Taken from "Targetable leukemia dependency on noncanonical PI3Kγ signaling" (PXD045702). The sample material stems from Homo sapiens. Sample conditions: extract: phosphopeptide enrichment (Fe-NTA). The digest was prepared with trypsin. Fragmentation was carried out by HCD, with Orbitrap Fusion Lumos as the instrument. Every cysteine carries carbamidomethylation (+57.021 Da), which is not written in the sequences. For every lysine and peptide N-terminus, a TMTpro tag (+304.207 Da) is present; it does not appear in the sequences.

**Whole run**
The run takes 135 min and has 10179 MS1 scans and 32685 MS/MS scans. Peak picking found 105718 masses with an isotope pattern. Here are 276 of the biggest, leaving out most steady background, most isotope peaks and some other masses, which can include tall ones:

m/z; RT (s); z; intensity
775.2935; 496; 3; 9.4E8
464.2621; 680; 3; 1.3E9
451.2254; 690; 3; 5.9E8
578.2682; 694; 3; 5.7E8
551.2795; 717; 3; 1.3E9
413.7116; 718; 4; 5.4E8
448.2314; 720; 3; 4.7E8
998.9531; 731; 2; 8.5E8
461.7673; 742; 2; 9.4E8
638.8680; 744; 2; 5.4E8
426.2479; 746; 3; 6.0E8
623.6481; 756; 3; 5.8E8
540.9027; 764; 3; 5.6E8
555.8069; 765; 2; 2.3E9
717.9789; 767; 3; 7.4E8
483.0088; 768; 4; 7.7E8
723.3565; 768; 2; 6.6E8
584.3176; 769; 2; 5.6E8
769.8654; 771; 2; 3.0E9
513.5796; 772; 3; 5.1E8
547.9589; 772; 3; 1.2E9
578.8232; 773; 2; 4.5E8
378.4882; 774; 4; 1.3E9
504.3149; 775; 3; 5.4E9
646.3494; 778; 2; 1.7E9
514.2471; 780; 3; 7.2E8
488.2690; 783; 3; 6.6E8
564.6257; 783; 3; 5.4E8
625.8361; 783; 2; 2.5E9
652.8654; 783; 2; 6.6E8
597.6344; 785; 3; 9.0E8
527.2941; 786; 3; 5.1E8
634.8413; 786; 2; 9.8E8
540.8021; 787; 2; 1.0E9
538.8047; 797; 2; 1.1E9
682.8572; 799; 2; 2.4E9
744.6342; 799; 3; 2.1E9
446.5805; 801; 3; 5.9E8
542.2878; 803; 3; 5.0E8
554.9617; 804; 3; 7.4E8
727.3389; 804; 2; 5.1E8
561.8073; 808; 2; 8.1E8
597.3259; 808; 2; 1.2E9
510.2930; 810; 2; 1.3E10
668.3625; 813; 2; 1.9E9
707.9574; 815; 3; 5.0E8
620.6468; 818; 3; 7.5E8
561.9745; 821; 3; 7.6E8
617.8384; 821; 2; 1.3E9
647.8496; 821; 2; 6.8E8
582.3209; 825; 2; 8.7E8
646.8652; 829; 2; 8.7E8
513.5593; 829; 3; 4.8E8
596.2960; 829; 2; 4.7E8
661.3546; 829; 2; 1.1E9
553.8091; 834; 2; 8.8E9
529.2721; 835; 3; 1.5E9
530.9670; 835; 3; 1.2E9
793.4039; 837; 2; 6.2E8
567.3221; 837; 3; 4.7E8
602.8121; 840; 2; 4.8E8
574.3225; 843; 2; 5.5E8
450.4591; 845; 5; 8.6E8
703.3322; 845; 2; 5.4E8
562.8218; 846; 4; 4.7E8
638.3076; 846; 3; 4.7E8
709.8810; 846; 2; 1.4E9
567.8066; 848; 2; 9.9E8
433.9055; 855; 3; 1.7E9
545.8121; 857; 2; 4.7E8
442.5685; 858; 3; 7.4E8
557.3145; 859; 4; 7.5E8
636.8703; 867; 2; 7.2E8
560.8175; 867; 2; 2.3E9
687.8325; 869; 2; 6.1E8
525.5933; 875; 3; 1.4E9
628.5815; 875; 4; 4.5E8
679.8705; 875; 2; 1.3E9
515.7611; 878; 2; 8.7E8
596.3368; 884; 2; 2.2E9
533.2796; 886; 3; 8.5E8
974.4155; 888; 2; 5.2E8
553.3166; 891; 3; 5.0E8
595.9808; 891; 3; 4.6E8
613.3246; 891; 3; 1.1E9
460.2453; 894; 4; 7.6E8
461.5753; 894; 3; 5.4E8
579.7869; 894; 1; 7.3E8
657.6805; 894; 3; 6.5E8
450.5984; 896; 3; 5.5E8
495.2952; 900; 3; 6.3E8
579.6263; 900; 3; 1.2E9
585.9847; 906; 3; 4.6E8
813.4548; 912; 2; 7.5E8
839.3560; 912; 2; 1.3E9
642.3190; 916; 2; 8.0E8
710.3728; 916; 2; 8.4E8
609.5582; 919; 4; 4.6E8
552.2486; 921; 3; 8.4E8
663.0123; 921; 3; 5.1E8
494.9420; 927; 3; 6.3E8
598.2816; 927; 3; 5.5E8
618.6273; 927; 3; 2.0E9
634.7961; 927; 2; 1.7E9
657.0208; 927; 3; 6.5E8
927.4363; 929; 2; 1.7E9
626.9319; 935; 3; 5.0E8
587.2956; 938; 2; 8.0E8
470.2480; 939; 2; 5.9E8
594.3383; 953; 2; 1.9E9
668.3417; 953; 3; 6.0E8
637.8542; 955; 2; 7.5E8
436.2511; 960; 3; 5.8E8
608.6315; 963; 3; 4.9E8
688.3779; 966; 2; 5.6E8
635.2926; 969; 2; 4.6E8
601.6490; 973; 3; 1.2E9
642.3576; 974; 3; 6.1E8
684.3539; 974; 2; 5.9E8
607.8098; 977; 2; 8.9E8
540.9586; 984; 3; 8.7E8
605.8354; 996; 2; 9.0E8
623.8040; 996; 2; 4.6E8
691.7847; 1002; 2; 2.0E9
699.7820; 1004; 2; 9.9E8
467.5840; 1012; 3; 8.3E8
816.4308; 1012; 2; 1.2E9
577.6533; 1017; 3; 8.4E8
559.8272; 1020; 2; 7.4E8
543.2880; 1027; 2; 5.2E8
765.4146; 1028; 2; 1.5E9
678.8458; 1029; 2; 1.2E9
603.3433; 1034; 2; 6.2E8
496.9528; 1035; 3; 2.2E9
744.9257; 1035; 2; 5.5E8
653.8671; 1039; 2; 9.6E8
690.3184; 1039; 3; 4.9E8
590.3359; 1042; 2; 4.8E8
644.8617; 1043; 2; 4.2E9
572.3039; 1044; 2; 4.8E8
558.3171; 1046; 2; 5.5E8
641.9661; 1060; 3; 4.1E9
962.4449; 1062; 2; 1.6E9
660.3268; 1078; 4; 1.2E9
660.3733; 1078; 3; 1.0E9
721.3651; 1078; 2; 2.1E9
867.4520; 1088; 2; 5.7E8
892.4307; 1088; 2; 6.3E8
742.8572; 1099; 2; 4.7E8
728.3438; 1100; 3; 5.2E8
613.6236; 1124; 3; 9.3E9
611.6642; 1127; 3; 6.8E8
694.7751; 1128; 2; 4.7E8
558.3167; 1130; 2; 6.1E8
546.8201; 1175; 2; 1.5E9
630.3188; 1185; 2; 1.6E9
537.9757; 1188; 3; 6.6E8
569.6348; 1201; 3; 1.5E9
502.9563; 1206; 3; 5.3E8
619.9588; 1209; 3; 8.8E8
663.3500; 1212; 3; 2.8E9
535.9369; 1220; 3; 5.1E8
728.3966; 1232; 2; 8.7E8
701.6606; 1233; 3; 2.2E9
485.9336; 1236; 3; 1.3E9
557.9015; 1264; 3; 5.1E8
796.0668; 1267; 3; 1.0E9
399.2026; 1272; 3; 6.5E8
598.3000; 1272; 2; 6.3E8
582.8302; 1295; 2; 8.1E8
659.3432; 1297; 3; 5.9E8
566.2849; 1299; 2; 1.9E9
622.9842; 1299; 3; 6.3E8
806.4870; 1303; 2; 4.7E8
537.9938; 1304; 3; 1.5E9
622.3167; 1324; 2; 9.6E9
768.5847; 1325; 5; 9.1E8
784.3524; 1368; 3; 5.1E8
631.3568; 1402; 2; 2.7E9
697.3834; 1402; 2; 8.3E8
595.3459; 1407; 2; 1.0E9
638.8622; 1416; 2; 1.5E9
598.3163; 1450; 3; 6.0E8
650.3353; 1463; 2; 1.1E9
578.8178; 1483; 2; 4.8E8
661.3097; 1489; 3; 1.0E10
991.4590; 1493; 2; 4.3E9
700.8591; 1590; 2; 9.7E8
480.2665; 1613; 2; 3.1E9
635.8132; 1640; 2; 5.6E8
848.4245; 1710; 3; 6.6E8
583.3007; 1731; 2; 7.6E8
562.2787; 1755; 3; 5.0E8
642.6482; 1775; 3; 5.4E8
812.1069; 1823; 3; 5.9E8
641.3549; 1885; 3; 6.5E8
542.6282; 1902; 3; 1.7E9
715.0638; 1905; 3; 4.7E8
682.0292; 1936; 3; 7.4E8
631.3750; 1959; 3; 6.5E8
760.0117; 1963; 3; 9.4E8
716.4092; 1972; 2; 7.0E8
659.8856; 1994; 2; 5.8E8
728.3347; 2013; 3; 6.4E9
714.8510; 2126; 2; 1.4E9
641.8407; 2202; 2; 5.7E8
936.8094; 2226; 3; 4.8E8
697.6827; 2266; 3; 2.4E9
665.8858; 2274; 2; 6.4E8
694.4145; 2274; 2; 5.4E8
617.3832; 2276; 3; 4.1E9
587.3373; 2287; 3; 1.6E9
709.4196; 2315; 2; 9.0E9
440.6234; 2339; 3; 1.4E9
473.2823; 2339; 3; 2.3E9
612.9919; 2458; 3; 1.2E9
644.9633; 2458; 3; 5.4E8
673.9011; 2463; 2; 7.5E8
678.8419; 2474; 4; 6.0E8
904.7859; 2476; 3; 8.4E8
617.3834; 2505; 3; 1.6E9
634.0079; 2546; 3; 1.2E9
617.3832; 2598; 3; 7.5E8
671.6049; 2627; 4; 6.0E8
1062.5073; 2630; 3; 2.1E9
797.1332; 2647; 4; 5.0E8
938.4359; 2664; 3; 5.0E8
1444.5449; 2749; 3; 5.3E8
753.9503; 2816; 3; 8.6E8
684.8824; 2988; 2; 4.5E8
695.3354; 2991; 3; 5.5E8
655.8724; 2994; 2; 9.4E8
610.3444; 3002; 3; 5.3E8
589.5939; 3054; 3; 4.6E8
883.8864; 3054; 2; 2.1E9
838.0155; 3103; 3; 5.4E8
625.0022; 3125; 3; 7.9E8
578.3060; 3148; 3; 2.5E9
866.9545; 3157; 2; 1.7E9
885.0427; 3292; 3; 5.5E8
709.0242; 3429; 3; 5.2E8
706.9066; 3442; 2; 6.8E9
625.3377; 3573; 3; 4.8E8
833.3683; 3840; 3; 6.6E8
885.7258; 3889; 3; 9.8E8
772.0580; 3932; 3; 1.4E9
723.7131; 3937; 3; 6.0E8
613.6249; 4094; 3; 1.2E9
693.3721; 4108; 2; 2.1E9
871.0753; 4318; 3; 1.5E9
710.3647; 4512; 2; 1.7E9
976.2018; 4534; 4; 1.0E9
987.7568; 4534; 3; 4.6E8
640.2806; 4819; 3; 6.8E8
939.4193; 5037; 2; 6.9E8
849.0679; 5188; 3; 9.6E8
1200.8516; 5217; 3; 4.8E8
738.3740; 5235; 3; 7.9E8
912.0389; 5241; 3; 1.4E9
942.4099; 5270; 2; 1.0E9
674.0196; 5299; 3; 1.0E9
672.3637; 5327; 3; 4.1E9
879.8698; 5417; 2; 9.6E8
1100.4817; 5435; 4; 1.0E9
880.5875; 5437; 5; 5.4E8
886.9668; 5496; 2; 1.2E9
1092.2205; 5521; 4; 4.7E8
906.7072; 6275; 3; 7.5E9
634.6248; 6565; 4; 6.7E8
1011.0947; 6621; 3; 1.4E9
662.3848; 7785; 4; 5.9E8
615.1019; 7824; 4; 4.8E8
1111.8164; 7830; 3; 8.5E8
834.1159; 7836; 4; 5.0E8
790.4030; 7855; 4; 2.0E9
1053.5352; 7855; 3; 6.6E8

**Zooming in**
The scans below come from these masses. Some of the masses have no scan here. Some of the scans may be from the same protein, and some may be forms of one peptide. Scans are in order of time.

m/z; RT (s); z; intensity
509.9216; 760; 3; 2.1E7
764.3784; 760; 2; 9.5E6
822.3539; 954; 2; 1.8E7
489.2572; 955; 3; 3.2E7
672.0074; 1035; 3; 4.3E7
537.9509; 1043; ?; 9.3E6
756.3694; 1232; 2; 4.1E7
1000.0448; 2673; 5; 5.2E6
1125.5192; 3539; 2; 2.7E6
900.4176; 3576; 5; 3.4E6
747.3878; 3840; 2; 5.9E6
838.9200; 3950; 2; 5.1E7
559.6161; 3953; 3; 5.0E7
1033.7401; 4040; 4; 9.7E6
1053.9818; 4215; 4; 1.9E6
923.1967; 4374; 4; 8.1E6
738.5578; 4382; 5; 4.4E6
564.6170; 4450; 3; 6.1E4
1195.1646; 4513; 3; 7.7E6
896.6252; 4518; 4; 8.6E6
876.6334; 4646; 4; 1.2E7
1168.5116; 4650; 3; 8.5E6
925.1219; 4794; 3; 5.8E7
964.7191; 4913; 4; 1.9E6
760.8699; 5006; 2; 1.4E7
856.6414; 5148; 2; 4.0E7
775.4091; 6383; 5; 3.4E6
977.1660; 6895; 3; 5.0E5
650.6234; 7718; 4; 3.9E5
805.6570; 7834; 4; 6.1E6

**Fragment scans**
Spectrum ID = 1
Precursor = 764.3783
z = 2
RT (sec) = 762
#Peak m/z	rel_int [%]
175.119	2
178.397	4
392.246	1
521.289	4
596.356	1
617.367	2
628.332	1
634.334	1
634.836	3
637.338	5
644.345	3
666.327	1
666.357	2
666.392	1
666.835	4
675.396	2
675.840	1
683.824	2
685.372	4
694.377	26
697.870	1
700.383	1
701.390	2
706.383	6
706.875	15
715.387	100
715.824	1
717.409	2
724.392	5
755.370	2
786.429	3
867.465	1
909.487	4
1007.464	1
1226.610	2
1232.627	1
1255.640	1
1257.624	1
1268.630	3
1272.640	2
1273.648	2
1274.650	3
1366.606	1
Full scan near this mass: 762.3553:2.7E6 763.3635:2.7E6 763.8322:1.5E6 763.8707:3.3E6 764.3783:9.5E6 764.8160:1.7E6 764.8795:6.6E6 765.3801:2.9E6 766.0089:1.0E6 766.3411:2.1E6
Identified fragments: y1 175.119, y5 644.345, y8 1007.464, b1 392.246, b2 521.289, b4 717.409, y8-98 909.487, b5-98 786.429, b9-98^2+ 628.332, prec-98^2+ 715.387, prec-18^2+ 755.370
Interpretation: SEPVS[+79.9663]PSRER (98%)
Protein: Myocyte-specific enhancer factor 2D (MEF2D, Q14814)

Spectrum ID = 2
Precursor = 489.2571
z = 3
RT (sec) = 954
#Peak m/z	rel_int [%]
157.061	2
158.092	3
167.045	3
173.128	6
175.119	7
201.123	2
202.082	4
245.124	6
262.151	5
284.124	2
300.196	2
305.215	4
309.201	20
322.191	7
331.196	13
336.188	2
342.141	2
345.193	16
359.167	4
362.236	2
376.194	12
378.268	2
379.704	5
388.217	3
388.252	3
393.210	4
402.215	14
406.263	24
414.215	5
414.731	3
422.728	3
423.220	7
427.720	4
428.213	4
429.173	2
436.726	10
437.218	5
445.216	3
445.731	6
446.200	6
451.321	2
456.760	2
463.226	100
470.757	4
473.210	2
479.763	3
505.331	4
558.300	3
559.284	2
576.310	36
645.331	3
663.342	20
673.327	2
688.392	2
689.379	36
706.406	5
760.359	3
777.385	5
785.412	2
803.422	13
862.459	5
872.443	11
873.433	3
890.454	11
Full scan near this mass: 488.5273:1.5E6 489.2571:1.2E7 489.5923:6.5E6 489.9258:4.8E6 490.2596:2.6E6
Identified fragments: y1 175.119, y2 262.151, y3 376.194, y4 463.226, y5 576.310, y6 663.342, y7 777.385, b1 406.263, b2 505.331, b4 689.379, b5 803.422, b6 890.454, y1-17 158.092, y2-17 245.124, y3-17 359.167, y4-18 445.216, y4-17 446.200, y5-18 558.300, y5-17 559.284, y6-18 645.331, y7-17 760.359, b5-18 785.412, b6-18 872.443, b6-17 873.433, a1 378.268, a6 862.459, int. SL-28 173.128, int. SL 201.123, int. NS 202.082, int. VS[-18.0106]D 284.124, intact tag 305.215
Interpretation: TVS[-18.0106]DNSLSNSR (85%); or something else (15%)
Protein: Formin-binding protein 1 (FNBP1, Q96RU3)

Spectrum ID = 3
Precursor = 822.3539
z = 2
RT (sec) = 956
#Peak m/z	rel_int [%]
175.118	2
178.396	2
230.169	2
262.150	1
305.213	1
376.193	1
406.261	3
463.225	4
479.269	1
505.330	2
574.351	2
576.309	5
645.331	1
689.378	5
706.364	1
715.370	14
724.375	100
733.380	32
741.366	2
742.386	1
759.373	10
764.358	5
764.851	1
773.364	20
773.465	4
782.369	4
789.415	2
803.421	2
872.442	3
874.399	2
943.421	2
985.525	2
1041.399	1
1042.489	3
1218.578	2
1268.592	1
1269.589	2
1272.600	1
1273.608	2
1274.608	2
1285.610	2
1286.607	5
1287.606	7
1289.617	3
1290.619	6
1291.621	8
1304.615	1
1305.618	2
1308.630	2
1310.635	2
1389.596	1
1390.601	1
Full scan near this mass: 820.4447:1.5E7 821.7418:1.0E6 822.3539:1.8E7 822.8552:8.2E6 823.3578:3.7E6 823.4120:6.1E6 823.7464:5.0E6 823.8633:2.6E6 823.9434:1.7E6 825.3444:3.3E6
Compared with scan 2, this peptide measures about 177.94 Da heavier. Shared peaks include scan 2's b1, b2, y1, y2, y3, y4 and y5.
Identified fragments: y1 175.118, y2 262.150, y3 376.193, y4 463.225, y5 576.309, b1 406.261, b2 505.330, y6-98 645.331, y7-98 759.373, y8-98 874.399, y9-98 1041.399, b3-98 574.351, b4-98 689.378, b5-98 803.421, prec-98^2+ 773.364, intact tag 305.213
Interpretation: TVS[+79.9663]DNS[+79.9663]LSNSR (99%)
Protein: Formin-binding protein 1 (FNBP1, Q96RU3)

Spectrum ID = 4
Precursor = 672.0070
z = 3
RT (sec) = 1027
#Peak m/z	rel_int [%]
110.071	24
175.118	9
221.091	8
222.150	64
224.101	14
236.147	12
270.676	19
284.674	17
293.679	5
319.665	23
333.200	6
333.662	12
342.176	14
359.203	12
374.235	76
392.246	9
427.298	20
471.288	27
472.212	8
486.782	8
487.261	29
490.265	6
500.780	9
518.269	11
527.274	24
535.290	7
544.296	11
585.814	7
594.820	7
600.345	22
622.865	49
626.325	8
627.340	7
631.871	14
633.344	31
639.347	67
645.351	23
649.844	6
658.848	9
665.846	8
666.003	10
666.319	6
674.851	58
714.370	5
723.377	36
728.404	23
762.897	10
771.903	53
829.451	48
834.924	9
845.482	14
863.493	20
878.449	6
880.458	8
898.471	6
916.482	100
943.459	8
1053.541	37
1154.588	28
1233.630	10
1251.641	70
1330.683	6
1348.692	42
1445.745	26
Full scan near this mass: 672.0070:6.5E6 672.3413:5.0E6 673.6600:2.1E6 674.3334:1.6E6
Identified fragments: y1 175.118, y3 359.203, y5 487.261, y6 600.345, y7 728.404, y8 829.451, y9 916.482, y10 1053.541, y10^2+ 527.274, y11 1154.588, y12 1251.641, y12^2+ 626.325, y13 1348.692, y13^2+ 674.851, y14 1445.745, y14^2+ 723.377, y15^2+ 771.903, b1 472.212, b3 666.319, y3-17 342.176, y9-18 898.471, y10-18^2+ 518.269, y12-18 1233.630, y13-18 1330.683, y13-18^2+ 665.846, y14-18^2+ 714.370, y15-18^2+ 762.897, b2-98 471.288, b6-98 863.493, b6-18 943.459, b7-98^2+ 500.780, b8-98^2+ 544.296, b9-98^2+ 594.820, b10-98^2+ 658.848, prec-98^3+ 639.347, prec-18^3+ 666.003, int. PPPPT 490.265, imm(H) 110.071
Interpretation: S[+79.9663]PPPPTHSTQLGAPSR (99%)
Protein: Myocyte-specific enhancer factor 2D (MEF2D, Q14814)

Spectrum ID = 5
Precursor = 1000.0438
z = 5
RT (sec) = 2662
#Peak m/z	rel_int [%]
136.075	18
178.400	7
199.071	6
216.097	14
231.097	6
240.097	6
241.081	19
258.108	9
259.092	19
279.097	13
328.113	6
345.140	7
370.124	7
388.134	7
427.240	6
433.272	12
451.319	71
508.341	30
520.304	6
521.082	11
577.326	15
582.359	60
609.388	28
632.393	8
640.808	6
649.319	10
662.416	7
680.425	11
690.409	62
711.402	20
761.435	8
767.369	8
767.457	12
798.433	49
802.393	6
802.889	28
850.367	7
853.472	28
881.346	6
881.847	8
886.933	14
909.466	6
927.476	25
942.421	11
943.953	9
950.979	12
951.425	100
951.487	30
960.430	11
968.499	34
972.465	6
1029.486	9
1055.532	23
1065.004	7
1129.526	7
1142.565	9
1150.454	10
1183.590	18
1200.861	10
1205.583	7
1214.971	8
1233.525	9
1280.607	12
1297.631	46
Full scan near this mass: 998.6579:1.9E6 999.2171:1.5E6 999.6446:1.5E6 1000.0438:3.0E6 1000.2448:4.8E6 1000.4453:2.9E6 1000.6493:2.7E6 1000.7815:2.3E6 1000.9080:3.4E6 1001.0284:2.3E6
Identified fragments: y1 451.319, y2 582.359, y3 711.402, y4 798.433, y5 927.476, y7 1142.565, b1 433.272, b2 520.304, b3 577.326, b4 690.409, b5 853.472, b6 968.499, b7 1055.532, b8 1183.590, b9 1297.631, y5-18 909.466, y14-17^2+ 960.430, b9-17 1280.607, a4 662.416, int. SQ 216.097, int. TE 231.097, int. EQ-18 240.097, int. EE-18 241.081, int. EQ 258.108, int. EE 259.092, int. YD 279.097, int. EQS 345.140, imm(Y) 136.075
Interpretation: QSGLYDSQNPPTVNNCAQDRES[+79.9663]PDGSYTEEQSQESEMK selected as M+2 (60%); or QSGLYDSQNPPTVNNCAQDRESPDGS[+79.9663]YTEEQSQESEMK selected as M+2 (15%); or QSGLYDSQNPPT[+79.9663]VNNCAQDRESPDGSYTEEQSQESEMK selected as M+2 (5%); or QSGLYDSQNPPTVNNCAQDRESPDGSYT[+79.9663]EEQSQESEMK selected as M+2 (5%); or something else (15%)
Protein: Formin-binding protein 1 (FNBP1, Q96RU3)

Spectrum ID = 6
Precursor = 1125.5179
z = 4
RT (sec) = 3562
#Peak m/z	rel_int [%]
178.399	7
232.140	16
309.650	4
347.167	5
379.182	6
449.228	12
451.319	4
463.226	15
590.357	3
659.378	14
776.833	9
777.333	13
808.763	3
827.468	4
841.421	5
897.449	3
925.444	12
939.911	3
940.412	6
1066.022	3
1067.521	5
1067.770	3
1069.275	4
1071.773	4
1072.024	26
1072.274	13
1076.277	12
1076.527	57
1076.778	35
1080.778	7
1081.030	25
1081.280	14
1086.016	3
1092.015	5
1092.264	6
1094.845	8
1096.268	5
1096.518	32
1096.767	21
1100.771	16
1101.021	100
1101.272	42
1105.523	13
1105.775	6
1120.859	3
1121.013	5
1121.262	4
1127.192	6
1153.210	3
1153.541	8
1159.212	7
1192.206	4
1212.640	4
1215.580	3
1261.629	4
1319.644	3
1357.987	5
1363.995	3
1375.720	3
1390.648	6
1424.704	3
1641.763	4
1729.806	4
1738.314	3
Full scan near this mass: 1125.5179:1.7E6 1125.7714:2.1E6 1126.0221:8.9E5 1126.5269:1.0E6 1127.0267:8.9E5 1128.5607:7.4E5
Identified fragments: y2 232.140, y3 347.167, y5^2+ 309.650, y15^2+ 776.833, b2 590.357, b3^2+ 379.182, b5 925.444, b5^2+ 463.226, b30^3+ 1105.523, y19-98^2+ 939.911, b3-98 659.378, b5-98 827.468, a5 897.449, y15^2+ iso1 777.333, y19-98^2+ iso1 940.412
Interpretation: ERS[+79.9663]PAPPPPAVFPAARPEPGDGLSS[+79.9663]PAGGSYETGDRDDGR selected as M+2 (75%); or ERS[+79.9663]PAPPPPAVFPAARPEPGDGLS[+79.9663]SPAGGSYETGDRDDGR selected as M+2 (10%); or something else (15%)
Protein: Myocyte-specific enhancer factor 2D (MEF2D, Q14814)

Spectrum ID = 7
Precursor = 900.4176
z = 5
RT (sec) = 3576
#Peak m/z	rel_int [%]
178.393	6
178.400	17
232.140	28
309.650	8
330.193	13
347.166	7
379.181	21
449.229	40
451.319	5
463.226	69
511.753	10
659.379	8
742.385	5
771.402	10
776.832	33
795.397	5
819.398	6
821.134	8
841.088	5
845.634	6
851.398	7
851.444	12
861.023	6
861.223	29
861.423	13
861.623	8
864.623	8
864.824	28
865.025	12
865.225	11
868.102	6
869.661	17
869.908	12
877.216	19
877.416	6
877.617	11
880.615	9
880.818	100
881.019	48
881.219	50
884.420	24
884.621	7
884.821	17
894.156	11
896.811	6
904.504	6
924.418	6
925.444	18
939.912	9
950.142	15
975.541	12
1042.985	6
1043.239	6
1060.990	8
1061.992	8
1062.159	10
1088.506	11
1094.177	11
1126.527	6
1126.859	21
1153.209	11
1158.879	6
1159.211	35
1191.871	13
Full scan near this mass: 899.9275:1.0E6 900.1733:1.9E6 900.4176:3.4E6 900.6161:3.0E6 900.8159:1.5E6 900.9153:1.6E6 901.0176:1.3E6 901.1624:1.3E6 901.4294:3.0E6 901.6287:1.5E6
Identified fragments: y2 232.140, y3 347.166, y5^2+ 309.650, y15^2+ 776.832, b3^2+ 379.181, b5 925.444, b5^2+ 463.226, b6^2+ 511.753, b11^2+ 742.385, b21^3+ 841.088, y19-98^2+ 939.912, b3-98 659.379, b3-98^2+ 330.193, prec-98^5+ 880.615, prec-17^5+ 896.811, prec-98^5+ iso1 880.818, prec-98^5+ iso2 881.019, prec-98^5+ iso3 881.219
Interpretation: ERS[+79.9663]PAPPPPAVFPAARPEPGDGLSS[+79.9663]PAGGSYETGDRDDGR selected as M+1 (75%); or ERS[+79.9663]PAPPPPAVFPAARPEPGDGLS[+79.9663]SPAGGSYETGDRDDGR selected as M+1 (10%)
Protein: Myocyte-specific enhancer factor 2D (MEF2D, Q14814)

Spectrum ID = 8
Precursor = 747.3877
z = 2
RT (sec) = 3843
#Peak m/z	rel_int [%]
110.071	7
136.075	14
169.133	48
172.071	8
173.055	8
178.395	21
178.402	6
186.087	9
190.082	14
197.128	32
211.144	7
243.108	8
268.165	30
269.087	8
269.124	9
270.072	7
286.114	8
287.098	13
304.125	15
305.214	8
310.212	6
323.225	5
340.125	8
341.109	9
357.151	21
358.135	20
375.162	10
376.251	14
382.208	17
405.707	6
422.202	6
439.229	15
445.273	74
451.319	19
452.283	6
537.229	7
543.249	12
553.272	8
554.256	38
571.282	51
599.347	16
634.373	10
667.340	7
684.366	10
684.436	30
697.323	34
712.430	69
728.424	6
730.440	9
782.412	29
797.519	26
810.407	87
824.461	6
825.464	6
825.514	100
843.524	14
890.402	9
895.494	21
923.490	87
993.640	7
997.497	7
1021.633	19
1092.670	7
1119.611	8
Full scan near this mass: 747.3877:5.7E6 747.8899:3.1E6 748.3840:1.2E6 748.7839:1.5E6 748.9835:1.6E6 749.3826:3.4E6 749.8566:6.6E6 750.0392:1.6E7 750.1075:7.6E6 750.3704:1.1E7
Identified fragments: y2 190.082, y3 304.125, y4 375.162, y6 571.282, y7 684.366, b1 376.251, b2 543.249, b4 697.323, b5 810.407, b6 923.490, b8 1119.611, y2-18 172.071, y2-17 173.055, y3-18 286.114, y3-17 287.098, y4-18 357.151, y4-17 358.135, y6-17 554.256, y7-17 667.340, b2-98 445.273, b4-98 599.347, b5-98 712.430, b6-98 825.514, b8-98 1021.633, b9-98 1092.670, a5 782.412, a6 895.494, int. PV-28 169.133, int. AN 186.087, int. PV 197.128, int. LP 211.144, int. ANG 243.108, int. PGL 268.165, int. LPV 310.212, int. PVAN 382.208, int. PVANG 439.229, intact tag 305.214
Interpretation: AS[+79.9663]PGLLPVANGN (99%)
Protein: Myocyte-specific enhancer factor 2D (MEF2D, Q14814)

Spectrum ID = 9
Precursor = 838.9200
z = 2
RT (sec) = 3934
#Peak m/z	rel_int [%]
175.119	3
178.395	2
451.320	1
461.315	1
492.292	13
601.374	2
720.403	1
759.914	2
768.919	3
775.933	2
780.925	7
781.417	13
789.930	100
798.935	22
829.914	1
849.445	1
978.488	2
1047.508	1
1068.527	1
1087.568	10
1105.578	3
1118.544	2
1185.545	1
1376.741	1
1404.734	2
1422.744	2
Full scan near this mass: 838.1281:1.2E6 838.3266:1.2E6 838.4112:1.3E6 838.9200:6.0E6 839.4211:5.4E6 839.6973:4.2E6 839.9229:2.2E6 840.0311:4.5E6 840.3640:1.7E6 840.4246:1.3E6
Identified fragments: y1 175.119, y4 492.292, y6 720.403, y7 849.445, y8 978.488, b1 461.315, b7 1185.545, y9-98 1047.508, y10-98 1118.544, b3-98 601.374, b7-98 1087.568, b10-98 1404.734, prec-98^2+ 789.930, prec-18^2+ 829.914
Interpretation: RAS[+79.9663]EELDGLFR (99%)
Protein: Myocyte-specific enhancer factor 2D (MEF2D, Q14814)

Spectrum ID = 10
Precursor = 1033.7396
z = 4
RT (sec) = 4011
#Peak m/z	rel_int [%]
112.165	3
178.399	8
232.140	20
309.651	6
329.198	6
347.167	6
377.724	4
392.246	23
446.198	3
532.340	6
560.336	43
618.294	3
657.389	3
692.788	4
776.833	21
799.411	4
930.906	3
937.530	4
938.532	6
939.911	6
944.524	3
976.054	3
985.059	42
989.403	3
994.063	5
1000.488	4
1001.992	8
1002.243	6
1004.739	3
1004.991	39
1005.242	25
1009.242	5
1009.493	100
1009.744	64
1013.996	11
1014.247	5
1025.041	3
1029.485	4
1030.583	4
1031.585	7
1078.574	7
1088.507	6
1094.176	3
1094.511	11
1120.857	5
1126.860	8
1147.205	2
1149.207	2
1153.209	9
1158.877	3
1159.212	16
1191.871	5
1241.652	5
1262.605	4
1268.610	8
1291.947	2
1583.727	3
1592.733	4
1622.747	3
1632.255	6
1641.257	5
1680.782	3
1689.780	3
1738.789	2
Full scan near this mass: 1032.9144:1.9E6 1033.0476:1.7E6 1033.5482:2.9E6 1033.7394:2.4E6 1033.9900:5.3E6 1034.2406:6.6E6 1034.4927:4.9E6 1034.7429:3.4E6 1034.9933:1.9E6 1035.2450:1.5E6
Identified fragments: y2 232.140, y3 347.167, y5 618.294, y5^2+ 309.651, y8^2+ 446.198, y13^2+ 692.788, y15^2+ 776.833, b1 392.246, b3 560.336, b4 657.389, b19^2+ 1078.574, b35^3+ 1262.605, y19-98^2+ 939.911, b23-98^2+ 1241.652, a3 532.340, prec-98^4+ 1009.242, prec-17^4+ 1029.485
Interpretation: SPAPPPPAVFPAARPEPGDGLSS[+79.9663]PAGGSYETGDRDDGR (80%); or SPAPPPPAVFPAARPEPGDGLS[+79.9663]SPAGGSYETGDRDDGR (10%)
Protein: Myocyte-specific enhancer factor 2D (MEF2D, Q14814)

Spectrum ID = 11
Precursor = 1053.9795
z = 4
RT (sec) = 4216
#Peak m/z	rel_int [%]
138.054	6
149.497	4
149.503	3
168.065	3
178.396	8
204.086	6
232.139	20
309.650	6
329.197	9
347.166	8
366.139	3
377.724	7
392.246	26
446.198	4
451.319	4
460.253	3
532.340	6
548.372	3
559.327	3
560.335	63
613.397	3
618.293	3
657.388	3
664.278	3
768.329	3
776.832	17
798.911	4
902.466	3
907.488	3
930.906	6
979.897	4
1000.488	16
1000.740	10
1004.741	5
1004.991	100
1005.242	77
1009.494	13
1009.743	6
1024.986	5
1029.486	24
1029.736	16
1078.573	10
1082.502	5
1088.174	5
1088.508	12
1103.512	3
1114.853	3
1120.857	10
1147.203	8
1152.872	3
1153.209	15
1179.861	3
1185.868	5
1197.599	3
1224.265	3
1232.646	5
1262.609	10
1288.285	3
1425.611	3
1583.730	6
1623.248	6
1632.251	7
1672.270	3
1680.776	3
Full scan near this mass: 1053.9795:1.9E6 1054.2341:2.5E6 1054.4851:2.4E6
Identified fragments: y2 232.139, y3 347.166, y5 618.293, y5^2+ 309.650, y8^2+ 446.198, y12^2+ 664.278, y15^2+ 776.832, b1 392.246, b3 560.335, b4 657.388, b19^2+ 1078.573, y19-98^2+ 979.897, a3 532.340, int. PAPPP 460.253
Interpretation: SPAPPPPAVFPAARPEPGDGLS[+79.9663]S[+79.9663]PAGGSYETGDRDDGR selected as M+1 (90%)
Protein: Myocyte-specific enhancer factor 2D (MEF2D, Q14814)

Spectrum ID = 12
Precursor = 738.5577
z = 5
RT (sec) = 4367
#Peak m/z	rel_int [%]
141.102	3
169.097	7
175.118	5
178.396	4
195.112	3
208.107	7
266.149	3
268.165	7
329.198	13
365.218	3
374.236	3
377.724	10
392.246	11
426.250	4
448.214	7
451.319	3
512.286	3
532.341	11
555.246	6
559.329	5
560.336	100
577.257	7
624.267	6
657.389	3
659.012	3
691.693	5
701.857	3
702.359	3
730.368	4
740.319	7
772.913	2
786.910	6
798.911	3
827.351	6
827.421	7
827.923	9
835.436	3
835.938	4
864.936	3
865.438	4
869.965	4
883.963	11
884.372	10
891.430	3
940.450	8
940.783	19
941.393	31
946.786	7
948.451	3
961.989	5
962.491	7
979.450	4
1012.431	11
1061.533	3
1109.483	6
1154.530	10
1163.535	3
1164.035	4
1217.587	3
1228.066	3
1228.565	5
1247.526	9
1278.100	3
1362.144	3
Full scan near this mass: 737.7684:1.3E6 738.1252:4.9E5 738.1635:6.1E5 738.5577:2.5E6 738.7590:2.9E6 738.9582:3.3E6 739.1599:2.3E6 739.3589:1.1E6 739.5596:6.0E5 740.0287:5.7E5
Identified fragments: y1 175.118, y4 448.214, y5 577.257, y6 740.319, y7 827.351, y8 884.372, y9 941.393, y10 1012.431, y11 1109.483, y11^2+ 555.246, b1 392.246, b3 560.336, b4 657.389, y24-98^2+ 1163.535, a3 532.341, int. PA-28 141.102, int. PA 169.097, int. PP 195.112, int. PAP 266.149, int. PAV 268.165, int. PPAV 365.218, int. PPAVF 512.286, y24-98^2+ iso1 1164.035
Interpretation: SPAPPPPAVFPAARPEPGDGLSS[+79.9663]PAGGSYETGDR (75%); or SPAPPPPAVFPAARPEPGDGLS[+79.9663]SPAGGSYETGDR (10%)
Protein: Myocyte-specific enhancer factor 2D (MEF2D, Q14814)

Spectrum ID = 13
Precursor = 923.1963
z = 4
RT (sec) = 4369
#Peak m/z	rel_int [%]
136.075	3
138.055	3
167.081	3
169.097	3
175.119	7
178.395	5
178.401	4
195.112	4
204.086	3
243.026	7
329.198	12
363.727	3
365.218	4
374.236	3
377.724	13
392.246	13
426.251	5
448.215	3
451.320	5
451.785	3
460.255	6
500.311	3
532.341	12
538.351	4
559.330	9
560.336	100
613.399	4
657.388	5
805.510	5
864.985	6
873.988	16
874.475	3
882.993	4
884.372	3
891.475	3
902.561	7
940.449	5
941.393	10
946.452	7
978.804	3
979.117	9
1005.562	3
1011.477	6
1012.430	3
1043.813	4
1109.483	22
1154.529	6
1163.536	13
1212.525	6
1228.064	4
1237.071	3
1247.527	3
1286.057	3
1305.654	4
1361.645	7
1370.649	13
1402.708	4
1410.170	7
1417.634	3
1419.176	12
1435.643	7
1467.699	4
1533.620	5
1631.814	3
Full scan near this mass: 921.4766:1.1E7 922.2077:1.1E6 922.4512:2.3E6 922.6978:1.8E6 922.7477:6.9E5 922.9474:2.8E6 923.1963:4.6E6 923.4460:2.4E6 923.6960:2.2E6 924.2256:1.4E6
Identified fragments: y1 175.119, y4 448.215, y8 884.372, y9 941.393, y10 1012.430, y11 1109.483, y15 1533.620, y24^2+ 1212.525, y25^2+ 1286.057, y29^3+ 979.117, y31^3+ 1043.813, b1 392.246, b3 560.336, b4 657.388, y15-98 1435.643, y24-98^2+ 1163.536, y25-98^2+ 1237.071, y28-98^2+ 1370.649, y29-98^2+ 1419.176, y30-98^2+ 1467.699, a3 532.341, int. PA 169.097, int. PP 195.112, int. PPAV 365.218, int. PAPPP 460.255, imm(Y) 136.075
Interpretation: SPAPPPPAVFPAARPEPGDGLSS[+79.9663]PAGGSYETGDR selected as M+1 (75%); or SPAPPPPAVFPAARPEPGDGLS[+79.9663]SPAGGSYETGDR selected as M+1 (15%)
Protein: Myocyte-specific enhancer factor 2D (MEF2D, Q14814)

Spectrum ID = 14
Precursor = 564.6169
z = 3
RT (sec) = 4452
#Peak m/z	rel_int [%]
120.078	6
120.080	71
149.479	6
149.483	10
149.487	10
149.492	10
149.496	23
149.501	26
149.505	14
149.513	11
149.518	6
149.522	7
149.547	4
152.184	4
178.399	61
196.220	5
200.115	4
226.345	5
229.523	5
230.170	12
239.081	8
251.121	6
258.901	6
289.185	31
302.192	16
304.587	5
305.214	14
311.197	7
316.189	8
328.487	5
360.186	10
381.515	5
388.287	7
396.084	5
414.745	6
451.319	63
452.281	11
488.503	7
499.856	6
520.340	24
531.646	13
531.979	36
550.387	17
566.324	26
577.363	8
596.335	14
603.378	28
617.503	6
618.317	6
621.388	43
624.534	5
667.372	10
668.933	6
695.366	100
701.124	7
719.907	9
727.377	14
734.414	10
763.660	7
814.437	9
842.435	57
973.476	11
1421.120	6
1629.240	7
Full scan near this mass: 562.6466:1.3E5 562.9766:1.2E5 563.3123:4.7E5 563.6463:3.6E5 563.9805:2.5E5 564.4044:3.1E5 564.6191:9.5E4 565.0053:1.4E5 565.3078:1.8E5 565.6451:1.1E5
Identified fragments: y1 451.319, y2 618.317, y3^2+ 360.186, b1 452.281, b2 566.324, b3 695.366, b4 842.435, b5 973.476, y2-98 520.340, y3-98 621.388, y3-98^2+ 311.197, a3 667.372, a4 814.437, imm(F) 120.080, intact tag 305.214
Interpretation: FNEFMTS[+79.9663]K (99%)
Protein: Formin-binding protein 1 (FNBP1, Q96RU3)

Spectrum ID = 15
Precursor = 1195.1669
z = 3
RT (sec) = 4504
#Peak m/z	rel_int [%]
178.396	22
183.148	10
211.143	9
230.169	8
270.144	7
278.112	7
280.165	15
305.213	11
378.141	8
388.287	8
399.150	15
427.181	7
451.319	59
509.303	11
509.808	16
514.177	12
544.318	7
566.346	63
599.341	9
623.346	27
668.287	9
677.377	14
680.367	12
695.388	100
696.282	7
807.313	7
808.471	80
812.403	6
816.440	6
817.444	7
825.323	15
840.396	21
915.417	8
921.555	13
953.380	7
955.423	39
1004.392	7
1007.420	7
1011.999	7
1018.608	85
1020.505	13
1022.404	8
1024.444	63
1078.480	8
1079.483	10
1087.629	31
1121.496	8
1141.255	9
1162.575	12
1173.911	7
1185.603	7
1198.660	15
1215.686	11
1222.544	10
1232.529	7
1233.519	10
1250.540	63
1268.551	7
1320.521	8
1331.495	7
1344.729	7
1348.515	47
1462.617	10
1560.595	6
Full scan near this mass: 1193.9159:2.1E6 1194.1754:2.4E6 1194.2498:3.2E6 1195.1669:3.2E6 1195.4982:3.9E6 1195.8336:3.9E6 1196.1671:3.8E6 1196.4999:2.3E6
Identified fragments: y1 451.319, y2 566.346, y3 695.388, y4 808.471, y5 921.555, y6 1018.608, y6^2+ 509.808, y7 1185.603, b2 509.303, b3 623.346, b4 680.367, b5 840.396, b6 955.423, b9 1348.515, b11 1560.595, y3-18 677.377, y7-98 1087.629, y7-98^2+ 544.318, y8-98 1215.686, y9-98 1344.729, b7-98 1024.444, b8-98 1121.496, b9-98 1250.540, b9-17 1331.495, b11-98 1462.617, a5 812.403, a9 1320.521, int. PL-28 183.148, int. PL 211.143, int. S[+79.9663]PL 378.141, int. EPDG 399.150, int. PDGED 514.177, intact tag 305.213
Interpretation: GFNGCDS[+79.9663]PEPDGEDS[+79.9663]LEQS[+79.9663]PLLEDK (98%)
Protein: Myocyte-specific enhancer factor 2D (MEF2D, Q14814)

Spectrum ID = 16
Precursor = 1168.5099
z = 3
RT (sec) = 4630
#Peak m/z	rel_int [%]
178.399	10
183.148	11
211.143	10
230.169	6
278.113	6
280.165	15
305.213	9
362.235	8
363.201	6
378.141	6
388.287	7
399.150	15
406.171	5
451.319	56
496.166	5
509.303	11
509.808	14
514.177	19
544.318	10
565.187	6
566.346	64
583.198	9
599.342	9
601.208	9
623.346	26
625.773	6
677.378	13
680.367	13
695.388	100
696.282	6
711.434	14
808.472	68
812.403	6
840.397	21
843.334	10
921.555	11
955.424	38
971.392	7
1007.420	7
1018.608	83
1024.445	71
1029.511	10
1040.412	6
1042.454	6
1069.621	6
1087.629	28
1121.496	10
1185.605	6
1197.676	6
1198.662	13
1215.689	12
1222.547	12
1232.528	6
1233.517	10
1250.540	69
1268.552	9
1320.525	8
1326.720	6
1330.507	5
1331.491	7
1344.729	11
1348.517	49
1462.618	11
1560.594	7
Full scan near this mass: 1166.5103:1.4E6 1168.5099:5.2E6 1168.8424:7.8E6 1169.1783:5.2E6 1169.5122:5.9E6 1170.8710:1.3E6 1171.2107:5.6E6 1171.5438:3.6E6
Compared with scan 15, this peptide measures about 79.97 Da lighter. The peaks in common include that scan's y1, y2, y3, y4, y5, y6, y6^2+ and y7.
Identified fragments: y1 451.319, y2 566.346, y3 695.388, y4 808.472, y5 921.555, y6 1018.608, y6^2+ 509.808, y7 1185.605, b1 362.235, b2 509.303, b3 623.346, b4 680.367, b5 840.397, b6 955.424, b9 1348.517, b11 1560.594, y3-18 677.378, y7-98 1087.629, y7-98^2+ 544.318, y8-98 1215.689, y9-98 1344.729, y16-98^2+ 1029.511, b7-98 1024.445, b8-98 1121.496, b9-98 1250.540, b9-18 1330.507, b9-17 1331.491, b11-98 1462.618, a5 812.403, a9 1320.525, int. PL-28 183.148, int. PL 211.143, int. S[+79.9663]PL 378.141, int. EPDG 399.150, int. PDGED 514.177, int. PDGEDS 601.208, intact tag 305.213
Interpretation: GFNGCDS[+79.9663]PEPDGEDSLEQS[+79.9663]PLLEDK (99%)
Protein: Myocyte-specific enhancer factor 2D (MEF2D, Q14814)

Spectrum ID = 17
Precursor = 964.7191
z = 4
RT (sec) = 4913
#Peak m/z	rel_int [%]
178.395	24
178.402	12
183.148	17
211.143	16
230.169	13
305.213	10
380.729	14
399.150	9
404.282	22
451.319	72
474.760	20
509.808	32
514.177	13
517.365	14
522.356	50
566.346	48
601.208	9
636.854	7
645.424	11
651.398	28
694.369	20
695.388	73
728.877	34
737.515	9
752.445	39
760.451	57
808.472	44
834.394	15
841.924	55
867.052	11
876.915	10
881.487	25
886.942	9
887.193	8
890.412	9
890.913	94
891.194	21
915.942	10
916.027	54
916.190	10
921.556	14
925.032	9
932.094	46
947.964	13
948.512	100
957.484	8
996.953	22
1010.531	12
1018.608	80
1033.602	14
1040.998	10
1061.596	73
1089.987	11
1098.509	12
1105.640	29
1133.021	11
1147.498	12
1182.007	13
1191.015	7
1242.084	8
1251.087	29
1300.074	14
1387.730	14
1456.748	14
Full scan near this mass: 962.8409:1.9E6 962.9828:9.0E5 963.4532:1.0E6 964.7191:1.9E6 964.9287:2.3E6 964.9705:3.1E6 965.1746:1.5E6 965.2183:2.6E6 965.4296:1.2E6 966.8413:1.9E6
Relative to scan 15, the neutral mass is about 272.37 Da heavier. The peaks in common include scan 15's y1, y2, y3, y4, y5, y6 and y6^2+.
Identified fragments: y1 451.319, y2 566.346, y3 695.388, y4 808.472, y5 921.556, y6 1018.608, y6^2+ 509.808, y7 1105.640, b1 737.515, b6^2+ 636.854, b7 1387.730, b7^2+ 694.369, b10^2+ 890.913, b12^2+ 996.953, b14^2+ 1089.987, b15^2+ 1147.498, b16^2+ 1191.015, b8-98 1456.748, b8-98^2+ 728.877, b10-98^2+ 841.924, b12-98^2+ 947.964, b14-98^2+ 1040.998, b15-98^2+ 1098.509, b16-18^2+ 1182.007, int. PL-28 183.148, int. PL 211.143, int. EPDG 399.150, int. PDGED 514.177, int. PDGEDS 601.208, intact tag 305.213
Interpretation: KGFNGCDS[+79.9663]PEPDGEDSLEQSPLLEDK (99%)
Protein: Myocyte-specific enhancer factor 2D (MEF2D, Q14814)

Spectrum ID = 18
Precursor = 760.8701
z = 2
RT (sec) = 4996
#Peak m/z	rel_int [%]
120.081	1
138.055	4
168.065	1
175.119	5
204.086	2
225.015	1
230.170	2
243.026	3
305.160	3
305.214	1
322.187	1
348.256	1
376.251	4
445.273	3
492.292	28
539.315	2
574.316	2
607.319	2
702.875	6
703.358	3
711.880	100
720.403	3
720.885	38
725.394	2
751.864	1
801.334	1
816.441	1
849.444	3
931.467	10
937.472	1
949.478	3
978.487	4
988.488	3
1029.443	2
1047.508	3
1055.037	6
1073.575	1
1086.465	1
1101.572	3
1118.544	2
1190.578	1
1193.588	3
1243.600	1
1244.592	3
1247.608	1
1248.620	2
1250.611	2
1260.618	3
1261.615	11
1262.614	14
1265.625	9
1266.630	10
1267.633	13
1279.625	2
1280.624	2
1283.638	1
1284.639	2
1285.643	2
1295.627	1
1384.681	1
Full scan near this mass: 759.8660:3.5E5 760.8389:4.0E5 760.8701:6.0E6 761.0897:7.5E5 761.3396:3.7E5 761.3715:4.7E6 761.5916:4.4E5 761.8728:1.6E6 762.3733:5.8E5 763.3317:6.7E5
Compared with scan 9, this peptide measures about 156.10 Da lighter. Shared peaks include scan 9's y1, y4, y6, y7 and y8. Shifted by that mass: scan 9's b7 to 1029.443 (b6 here).
Identified fragments: y1 175.119, y2 322.187, y4 492.292, y5 607.319, y6 720.403, y7 849.444, y8 978.487, b1 376.251, b4 801.334, b6 1029.443, b7 1086.465, y2-17 305.160, y9-98 1047.508, b2-98 445.273, b3-98 574.316, b4-98 703.358, b5-98 816.441, b6-98 931.467, b7-98 988.488, b8-98 1101.572, a1 348.256, prec-98^2+ 711.880, prec-18^2+ 751.864, imm(F) 120.081, intact tag 305.214
Interpretation: AS[+79.9663]EELDGLFR (99%)
Protein: Myocyte-specific enhancer factor 2D (MEF2D, Q14814)

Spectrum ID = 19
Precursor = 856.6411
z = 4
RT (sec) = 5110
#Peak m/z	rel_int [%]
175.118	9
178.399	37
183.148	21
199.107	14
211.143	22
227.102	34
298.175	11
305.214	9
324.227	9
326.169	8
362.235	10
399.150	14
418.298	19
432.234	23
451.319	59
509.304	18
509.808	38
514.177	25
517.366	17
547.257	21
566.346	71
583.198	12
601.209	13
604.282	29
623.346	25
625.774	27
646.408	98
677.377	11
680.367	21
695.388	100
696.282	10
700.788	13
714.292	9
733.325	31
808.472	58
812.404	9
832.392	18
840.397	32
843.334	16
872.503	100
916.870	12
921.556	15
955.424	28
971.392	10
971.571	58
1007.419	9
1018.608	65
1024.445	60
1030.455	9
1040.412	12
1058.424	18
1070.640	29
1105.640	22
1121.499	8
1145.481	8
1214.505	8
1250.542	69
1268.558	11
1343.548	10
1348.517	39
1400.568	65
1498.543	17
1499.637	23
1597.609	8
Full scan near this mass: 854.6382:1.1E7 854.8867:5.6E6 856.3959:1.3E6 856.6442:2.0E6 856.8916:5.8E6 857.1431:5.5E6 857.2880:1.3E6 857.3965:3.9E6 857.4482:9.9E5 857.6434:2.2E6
Relative to scan 16, this peptide measures about 79.97 Da lighter. Shared peaks include scan 16's b9, y1, y2, y3, y4, y5, y6 and y6^2+. Shifted by that mass: scan 16's y7 to 1105.640.
Identified fragments: y1 451.319, y2 566.346, y3 695.388, y4 808.472, y5 921.556, y6 1018.608, y6^2+ 509.808, y7 1105.640, b1 362.235, b2 509.304, b3 623.346, b4 680.367, b5 840.397, b6 955.424, b9 1348.517, y3-18 677.377, b7-98 1024.445, b8-98 1121.499, b9-98 1250.542, a5 812.404, int. PL-28 183.148, int. PE-28 199.107, int. PL 211.143, int. PE 227.102, int. SPL 298.175, int. PLL 324.227, int. EPDG 399.150, int. PDGED 514.177, int. PDGEDS 601.209, intact tag 305.214
Interpretation: GFNGCDS[+79.9663]PEPDGEDSLEQSPLLEDK (99%)
Protein: Myocyte-specific enhancer factor 2D (MEF2D, Q14814)

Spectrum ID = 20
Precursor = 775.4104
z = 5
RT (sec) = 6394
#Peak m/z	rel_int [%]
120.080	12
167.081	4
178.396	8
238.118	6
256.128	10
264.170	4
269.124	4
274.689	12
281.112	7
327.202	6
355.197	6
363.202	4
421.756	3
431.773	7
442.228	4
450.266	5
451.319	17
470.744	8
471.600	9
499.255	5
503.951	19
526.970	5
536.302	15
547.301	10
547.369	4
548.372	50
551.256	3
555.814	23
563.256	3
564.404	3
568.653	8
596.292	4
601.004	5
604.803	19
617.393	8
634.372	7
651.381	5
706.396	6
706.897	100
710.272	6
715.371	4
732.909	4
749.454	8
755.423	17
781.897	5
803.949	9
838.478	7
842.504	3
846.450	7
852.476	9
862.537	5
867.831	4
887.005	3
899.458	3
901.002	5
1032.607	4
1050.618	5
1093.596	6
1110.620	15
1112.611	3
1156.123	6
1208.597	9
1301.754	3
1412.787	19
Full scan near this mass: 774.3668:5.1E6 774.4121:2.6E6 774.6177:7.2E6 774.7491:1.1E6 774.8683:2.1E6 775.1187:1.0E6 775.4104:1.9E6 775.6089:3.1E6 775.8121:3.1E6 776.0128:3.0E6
Identified fragments: y1 451.319, y2 548.372, y2^2+ 274.689, y3 715.371, y5^2+ 470.744, y6^2+ 499.255, y8 1208.597, y8^2+ 604.803, y12^2+ 781.897, b4 749.454, b5 862.537, b7 1050.618, b10 1412.787, b10^2+ 706.897, b11^2+ 755.423, b12^2+ 803.949, b13^2+ 852.476, b14^2+ 901.002, b19^2+ 1112.611, b20^2+ 1156.123, y3-98 617.393, y5-98 842.504, y5-98^2+ 421.756, y6-98^2+ 450.266, y8-98 1110.620, y8-98^2+ 555.814, y8-17^2+ 596.292, y12-98^2+ 732.909, b7-18 1032.607, int. PAS-18 238.118, int. PAS 256.128, int. PNG 269.124, int. PSAV 355.197, int. PPPA 363.202
Interpretation: LMSLLTSPHQPPPPPPASASPSAVPNGPQS[+79.9663]PK (99%)
Protein: Formin-binding protein 1 (FNBP1, Q96RU3)

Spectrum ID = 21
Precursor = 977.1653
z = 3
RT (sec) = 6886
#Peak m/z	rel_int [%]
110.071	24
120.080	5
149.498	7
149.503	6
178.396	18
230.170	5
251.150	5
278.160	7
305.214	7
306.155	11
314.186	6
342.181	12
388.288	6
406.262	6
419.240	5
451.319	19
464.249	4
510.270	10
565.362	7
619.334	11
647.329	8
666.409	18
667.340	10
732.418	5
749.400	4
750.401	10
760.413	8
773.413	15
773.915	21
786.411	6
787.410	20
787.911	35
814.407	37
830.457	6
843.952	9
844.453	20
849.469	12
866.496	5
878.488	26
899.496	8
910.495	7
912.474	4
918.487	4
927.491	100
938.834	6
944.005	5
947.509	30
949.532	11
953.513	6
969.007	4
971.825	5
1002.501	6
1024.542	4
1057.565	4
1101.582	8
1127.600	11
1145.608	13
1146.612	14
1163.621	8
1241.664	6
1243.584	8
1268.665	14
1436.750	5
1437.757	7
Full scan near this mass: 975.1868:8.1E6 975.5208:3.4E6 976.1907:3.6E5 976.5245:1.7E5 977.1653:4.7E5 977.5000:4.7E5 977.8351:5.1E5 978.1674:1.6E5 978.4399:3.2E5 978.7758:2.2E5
Identified fragments: y1 451.319, y2 565.362, y3 666.409, y5 878.488, y8 1243.584, b1 406.262, b3 667.340, b4 814.407, b5 927.491, b6 1024.542, b8 1268.665, b10 1436.750, b11^2+ 787.410, b12^2+ 843.952, y6-98 947.509, y8-98 1145.608, a4 786.411, a5 899.496, int. HL 251.150, int. PAH 306.155, int. PPF 342.181, int. PAHL 419.240, int. PPFPA 510.270, int. PPFPAH 647.329, imm(H) 110.071, imm(F) 120.080, intact tag 305.214, b11^2+ iso1 787.911, y8-98 iso1 1146.612, b10 iso1 1437.757
Interpretation: TCTFLPPFPAHLPTS[+79.9663]PDTNK (98%)
Protein: DNA repair protein REV1 (REV1, Q9UBZ9)

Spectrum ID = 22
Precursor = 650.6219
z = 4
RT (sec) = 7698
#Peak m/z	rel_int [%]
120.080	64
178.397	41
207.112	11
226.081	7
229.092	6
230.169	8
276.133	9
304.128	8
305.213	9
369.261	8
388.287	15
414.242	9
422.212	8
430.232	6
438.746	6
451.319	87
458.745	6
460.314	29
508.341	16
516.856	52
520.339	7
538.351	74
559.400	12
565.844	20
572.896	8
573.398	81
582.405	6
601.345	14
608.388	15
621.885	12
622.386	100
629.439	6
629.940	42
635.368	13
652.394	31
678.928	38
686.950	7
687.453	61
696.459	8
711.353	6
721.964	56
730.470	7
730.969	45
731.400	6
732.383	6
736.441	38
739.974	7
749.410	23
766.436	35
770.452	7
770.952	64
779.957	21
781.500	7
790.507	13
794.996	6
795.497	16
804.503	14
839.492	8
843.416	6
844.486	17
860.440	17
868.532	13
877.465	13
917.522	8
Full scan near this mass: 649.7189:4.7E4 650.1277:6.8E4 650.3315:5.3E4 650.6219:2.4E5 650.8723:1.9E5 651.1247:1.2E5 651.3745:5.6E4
Identified fragments: y1 451.319, y2 538.351, y3 652.394, y4 766.436, b1^2+ 369.261, b4^2+ 565.844, b5^2+ 622.386, b6^2+ 678.928, b7^2+ 736.441, b8^2+ 779.957, b10^2+ 917.522, y2-18 520.339, y3-17 635.368, y4-17 749.410, y5-17 877.465, y5-18^2+ 438.746, b3-98^2+ 460.314, b4-98^2+ 516.856, b5-98^2+ 573.398, b6-98^2+ 629.940, b7-98^2+ 687.453, b8-98^2+ 730.969, b8-18^2+ 770.952, b9-98^2+ 804.503, b9-18^2+ 844.486, b10-98^2+ 868.532, int. NN 229.092, int. FQ 276.133, imm(F) 120.080, intact tag 305.213
Interpretation: KLS[+79.9663]LLIDSFQNNSK (99%)
Protein: Lipid droplet assembly factor 1 (LDAF1, Q96B96)

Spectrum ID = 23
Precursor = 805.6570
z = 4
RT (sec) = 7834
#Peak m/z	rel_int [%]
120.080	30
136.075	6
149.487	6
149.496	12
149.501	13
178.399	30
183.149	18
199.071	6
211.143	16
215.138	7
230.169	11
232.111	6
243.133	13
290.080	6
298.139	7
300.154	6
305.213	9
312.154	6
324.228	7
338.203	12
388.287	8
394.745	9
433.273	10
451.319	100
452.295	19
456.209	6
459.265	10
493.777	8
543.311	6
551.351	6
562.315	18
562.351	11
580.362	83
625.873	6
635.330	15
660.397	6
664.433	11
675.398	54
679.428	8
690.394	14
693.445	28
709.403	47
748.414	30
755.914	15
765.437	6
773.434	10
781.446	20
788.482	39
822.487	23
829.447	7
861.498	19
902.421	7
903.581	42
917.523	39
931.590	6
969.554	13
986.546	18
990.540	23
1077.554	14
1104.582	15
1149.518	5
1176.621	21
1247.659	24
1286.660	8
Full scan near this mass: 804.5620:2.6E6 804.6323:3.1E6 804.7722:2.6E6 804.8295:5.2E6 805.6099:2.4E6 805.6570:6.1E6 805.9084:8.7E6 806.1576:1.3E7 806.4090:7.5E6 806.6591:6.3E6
Identified fragments: y1 451.319, y2 580.362, y3 709.403, y4 822.487, y5 969.554, y8 1286.660, b1 433.273, b2 562.315, b3 675.398, b4 788.482, b5 917.523, b6 1077.554, b7 1176.621, b8 1247.659, y2-18 562.351, int. EL-28 215.138, int. EL 243.133, int. EC 290.080, int. LGE 300.154, imm(F) 120.080, intact tag 305.213
Interpretation: QELIECVANSDEQLGEMFLEEK (99%)
Protein: Elongation factor G, mitochondrial (GFM1, Q96RP9)

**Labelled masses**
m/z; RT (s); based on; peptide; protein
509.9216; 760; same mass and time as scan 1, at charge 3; SEPVS[+79.9663]PSRER; MEF2D
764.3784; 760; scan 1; SEPVS[+79.9663]PSRER; MEF2D
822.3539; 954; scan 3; TVS[+79.9663]DNS[+79.9663]LSNSR; FNBP1
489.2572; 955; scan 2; TVS[-18.0106]DNSLSNSR; FNBP1
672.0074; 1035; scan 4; S[+79.9663]PPPPTHSTQLGAPSR; MEF2D
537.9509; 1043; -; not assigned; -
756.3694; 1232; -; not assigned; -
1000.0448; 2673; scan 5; QSGLYDSQNPPTVNNCAQDRES[+79.9663]PDGSYTEEQSQESEMK selected as M+2 (site uncertain); FNBP1
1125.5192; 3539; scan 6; ERS[+79.9663]PAPPPPAVFPAARPEPGDGLSS[+79.9663]PAGGSYETGDRDDGR selected as M+2 (site uncertain); MEF2D
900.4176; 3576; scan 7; ERS[+79.9663]PAPPPPAVFPAARPEPGDGLSS[+79.9663]PAGGSYETGDRDDGR selected as M+1 (site uncertain); MEF2D
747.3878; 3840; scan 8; AS[+79.9663]PGLLPVANGN; MEF2D
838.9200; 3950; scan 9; RAS[+79.9663]EELDGLFR; MEF2D
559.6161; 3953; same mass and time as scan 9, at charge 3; RAS[+79.9663]EELDGLFR; MEF2D
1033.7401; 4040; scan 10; SPAPPPPAVFPAARPEPGDGLSS[+79.9663]PAGGSYETGDRDDGR (site uncertain); MEF2D
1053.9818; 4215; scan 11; SPAPPPPAVFPAARPEPGDGLS[+79.9663]S[+79.9663]PAGGSYETGDRDDGR selected as M+1; MEF2D
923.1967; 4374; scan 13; SPAPPPPAVFPAARPEPGDGLSS[+79.9663]PAGGSYETGDR selected as M+1 (site uncertain); MEF2D
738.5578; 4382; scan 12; SPAPPPPAVFPAARPEPGDGLSS[+79.9663]PAGGSYETGDR (site uncertain); MEF2D
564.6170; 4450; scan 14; FNEFMTS[+79.9663]K; FNBP1
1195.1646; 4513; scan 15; GFNGCDS[+79.9663]PEPDGEDS[+79.9663]LEQS[+79.9663]PLLEDK; MEF2D
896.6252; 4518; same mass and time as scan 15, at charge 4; GFNGCDS[+79.9663]PEPDGEDS[+79.9663]LEQS[+79.9663]PLLEDK; MEF2D
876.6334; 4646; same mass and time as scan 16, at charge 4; GFNGCDS[+79.9663]PEPDGEDSLEQS[+79.9663]PLLEDK; MEF2D
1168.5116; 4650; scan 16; GFNGCDS[+79.9663]PEPDGEDSLEQS[+79.9663]PLLEDK; MEF2D
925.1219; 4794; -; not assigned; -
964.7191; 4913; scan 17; KGFNGCDS[+79.9663]PEPDGEDSLEQSPLLEDK; MEF2D
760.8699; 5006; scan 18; AS[+79.9663]EELDGLFR; MEF2D
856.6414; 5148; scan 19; GFNGCDS[+79.9663]PEPDGEDSLEQSPLLEDK; MEF2D
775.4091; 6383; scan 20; LMSLLTSPHQPPPPPPASASPSAVPNGPQS[+79.9663]PK; FNBP1
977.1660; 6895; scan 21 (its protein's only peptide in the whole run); TCTFLPPFPAHLPTS[+79.9663]PDTNK; REV1 (rests on one peptide)
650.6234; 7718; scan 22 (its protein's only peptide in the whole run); KLS[+79.9663]LLIDSFQNNSK; LDAF1 (rests on one peptide)
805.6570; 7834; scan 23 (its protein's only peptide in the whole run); QELIECVANSDEQLGEMFLEEK; GFM1 (rests on one peptide)

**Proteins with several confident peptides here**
- Scans 1, 4, 6, 7, 8, 9, 10, 11, 12, 13, 15, 16, 17, 18 and 19: 10 peptides of Myocyte-specific enhancer factor 2D (MEF2D, Q14814). These scans cover residues 91-116, 119-129, 230-241, 251-266 and 440-487 of its 521 residues.
- Scans 2, 3, 5, 14 and 20: 4 peptides of Formin-binding protein 1 (FNBP1, Q96RU3). These scans cover residues 294-304, 330-361, 371-378 and 496-533 of its 617 residues.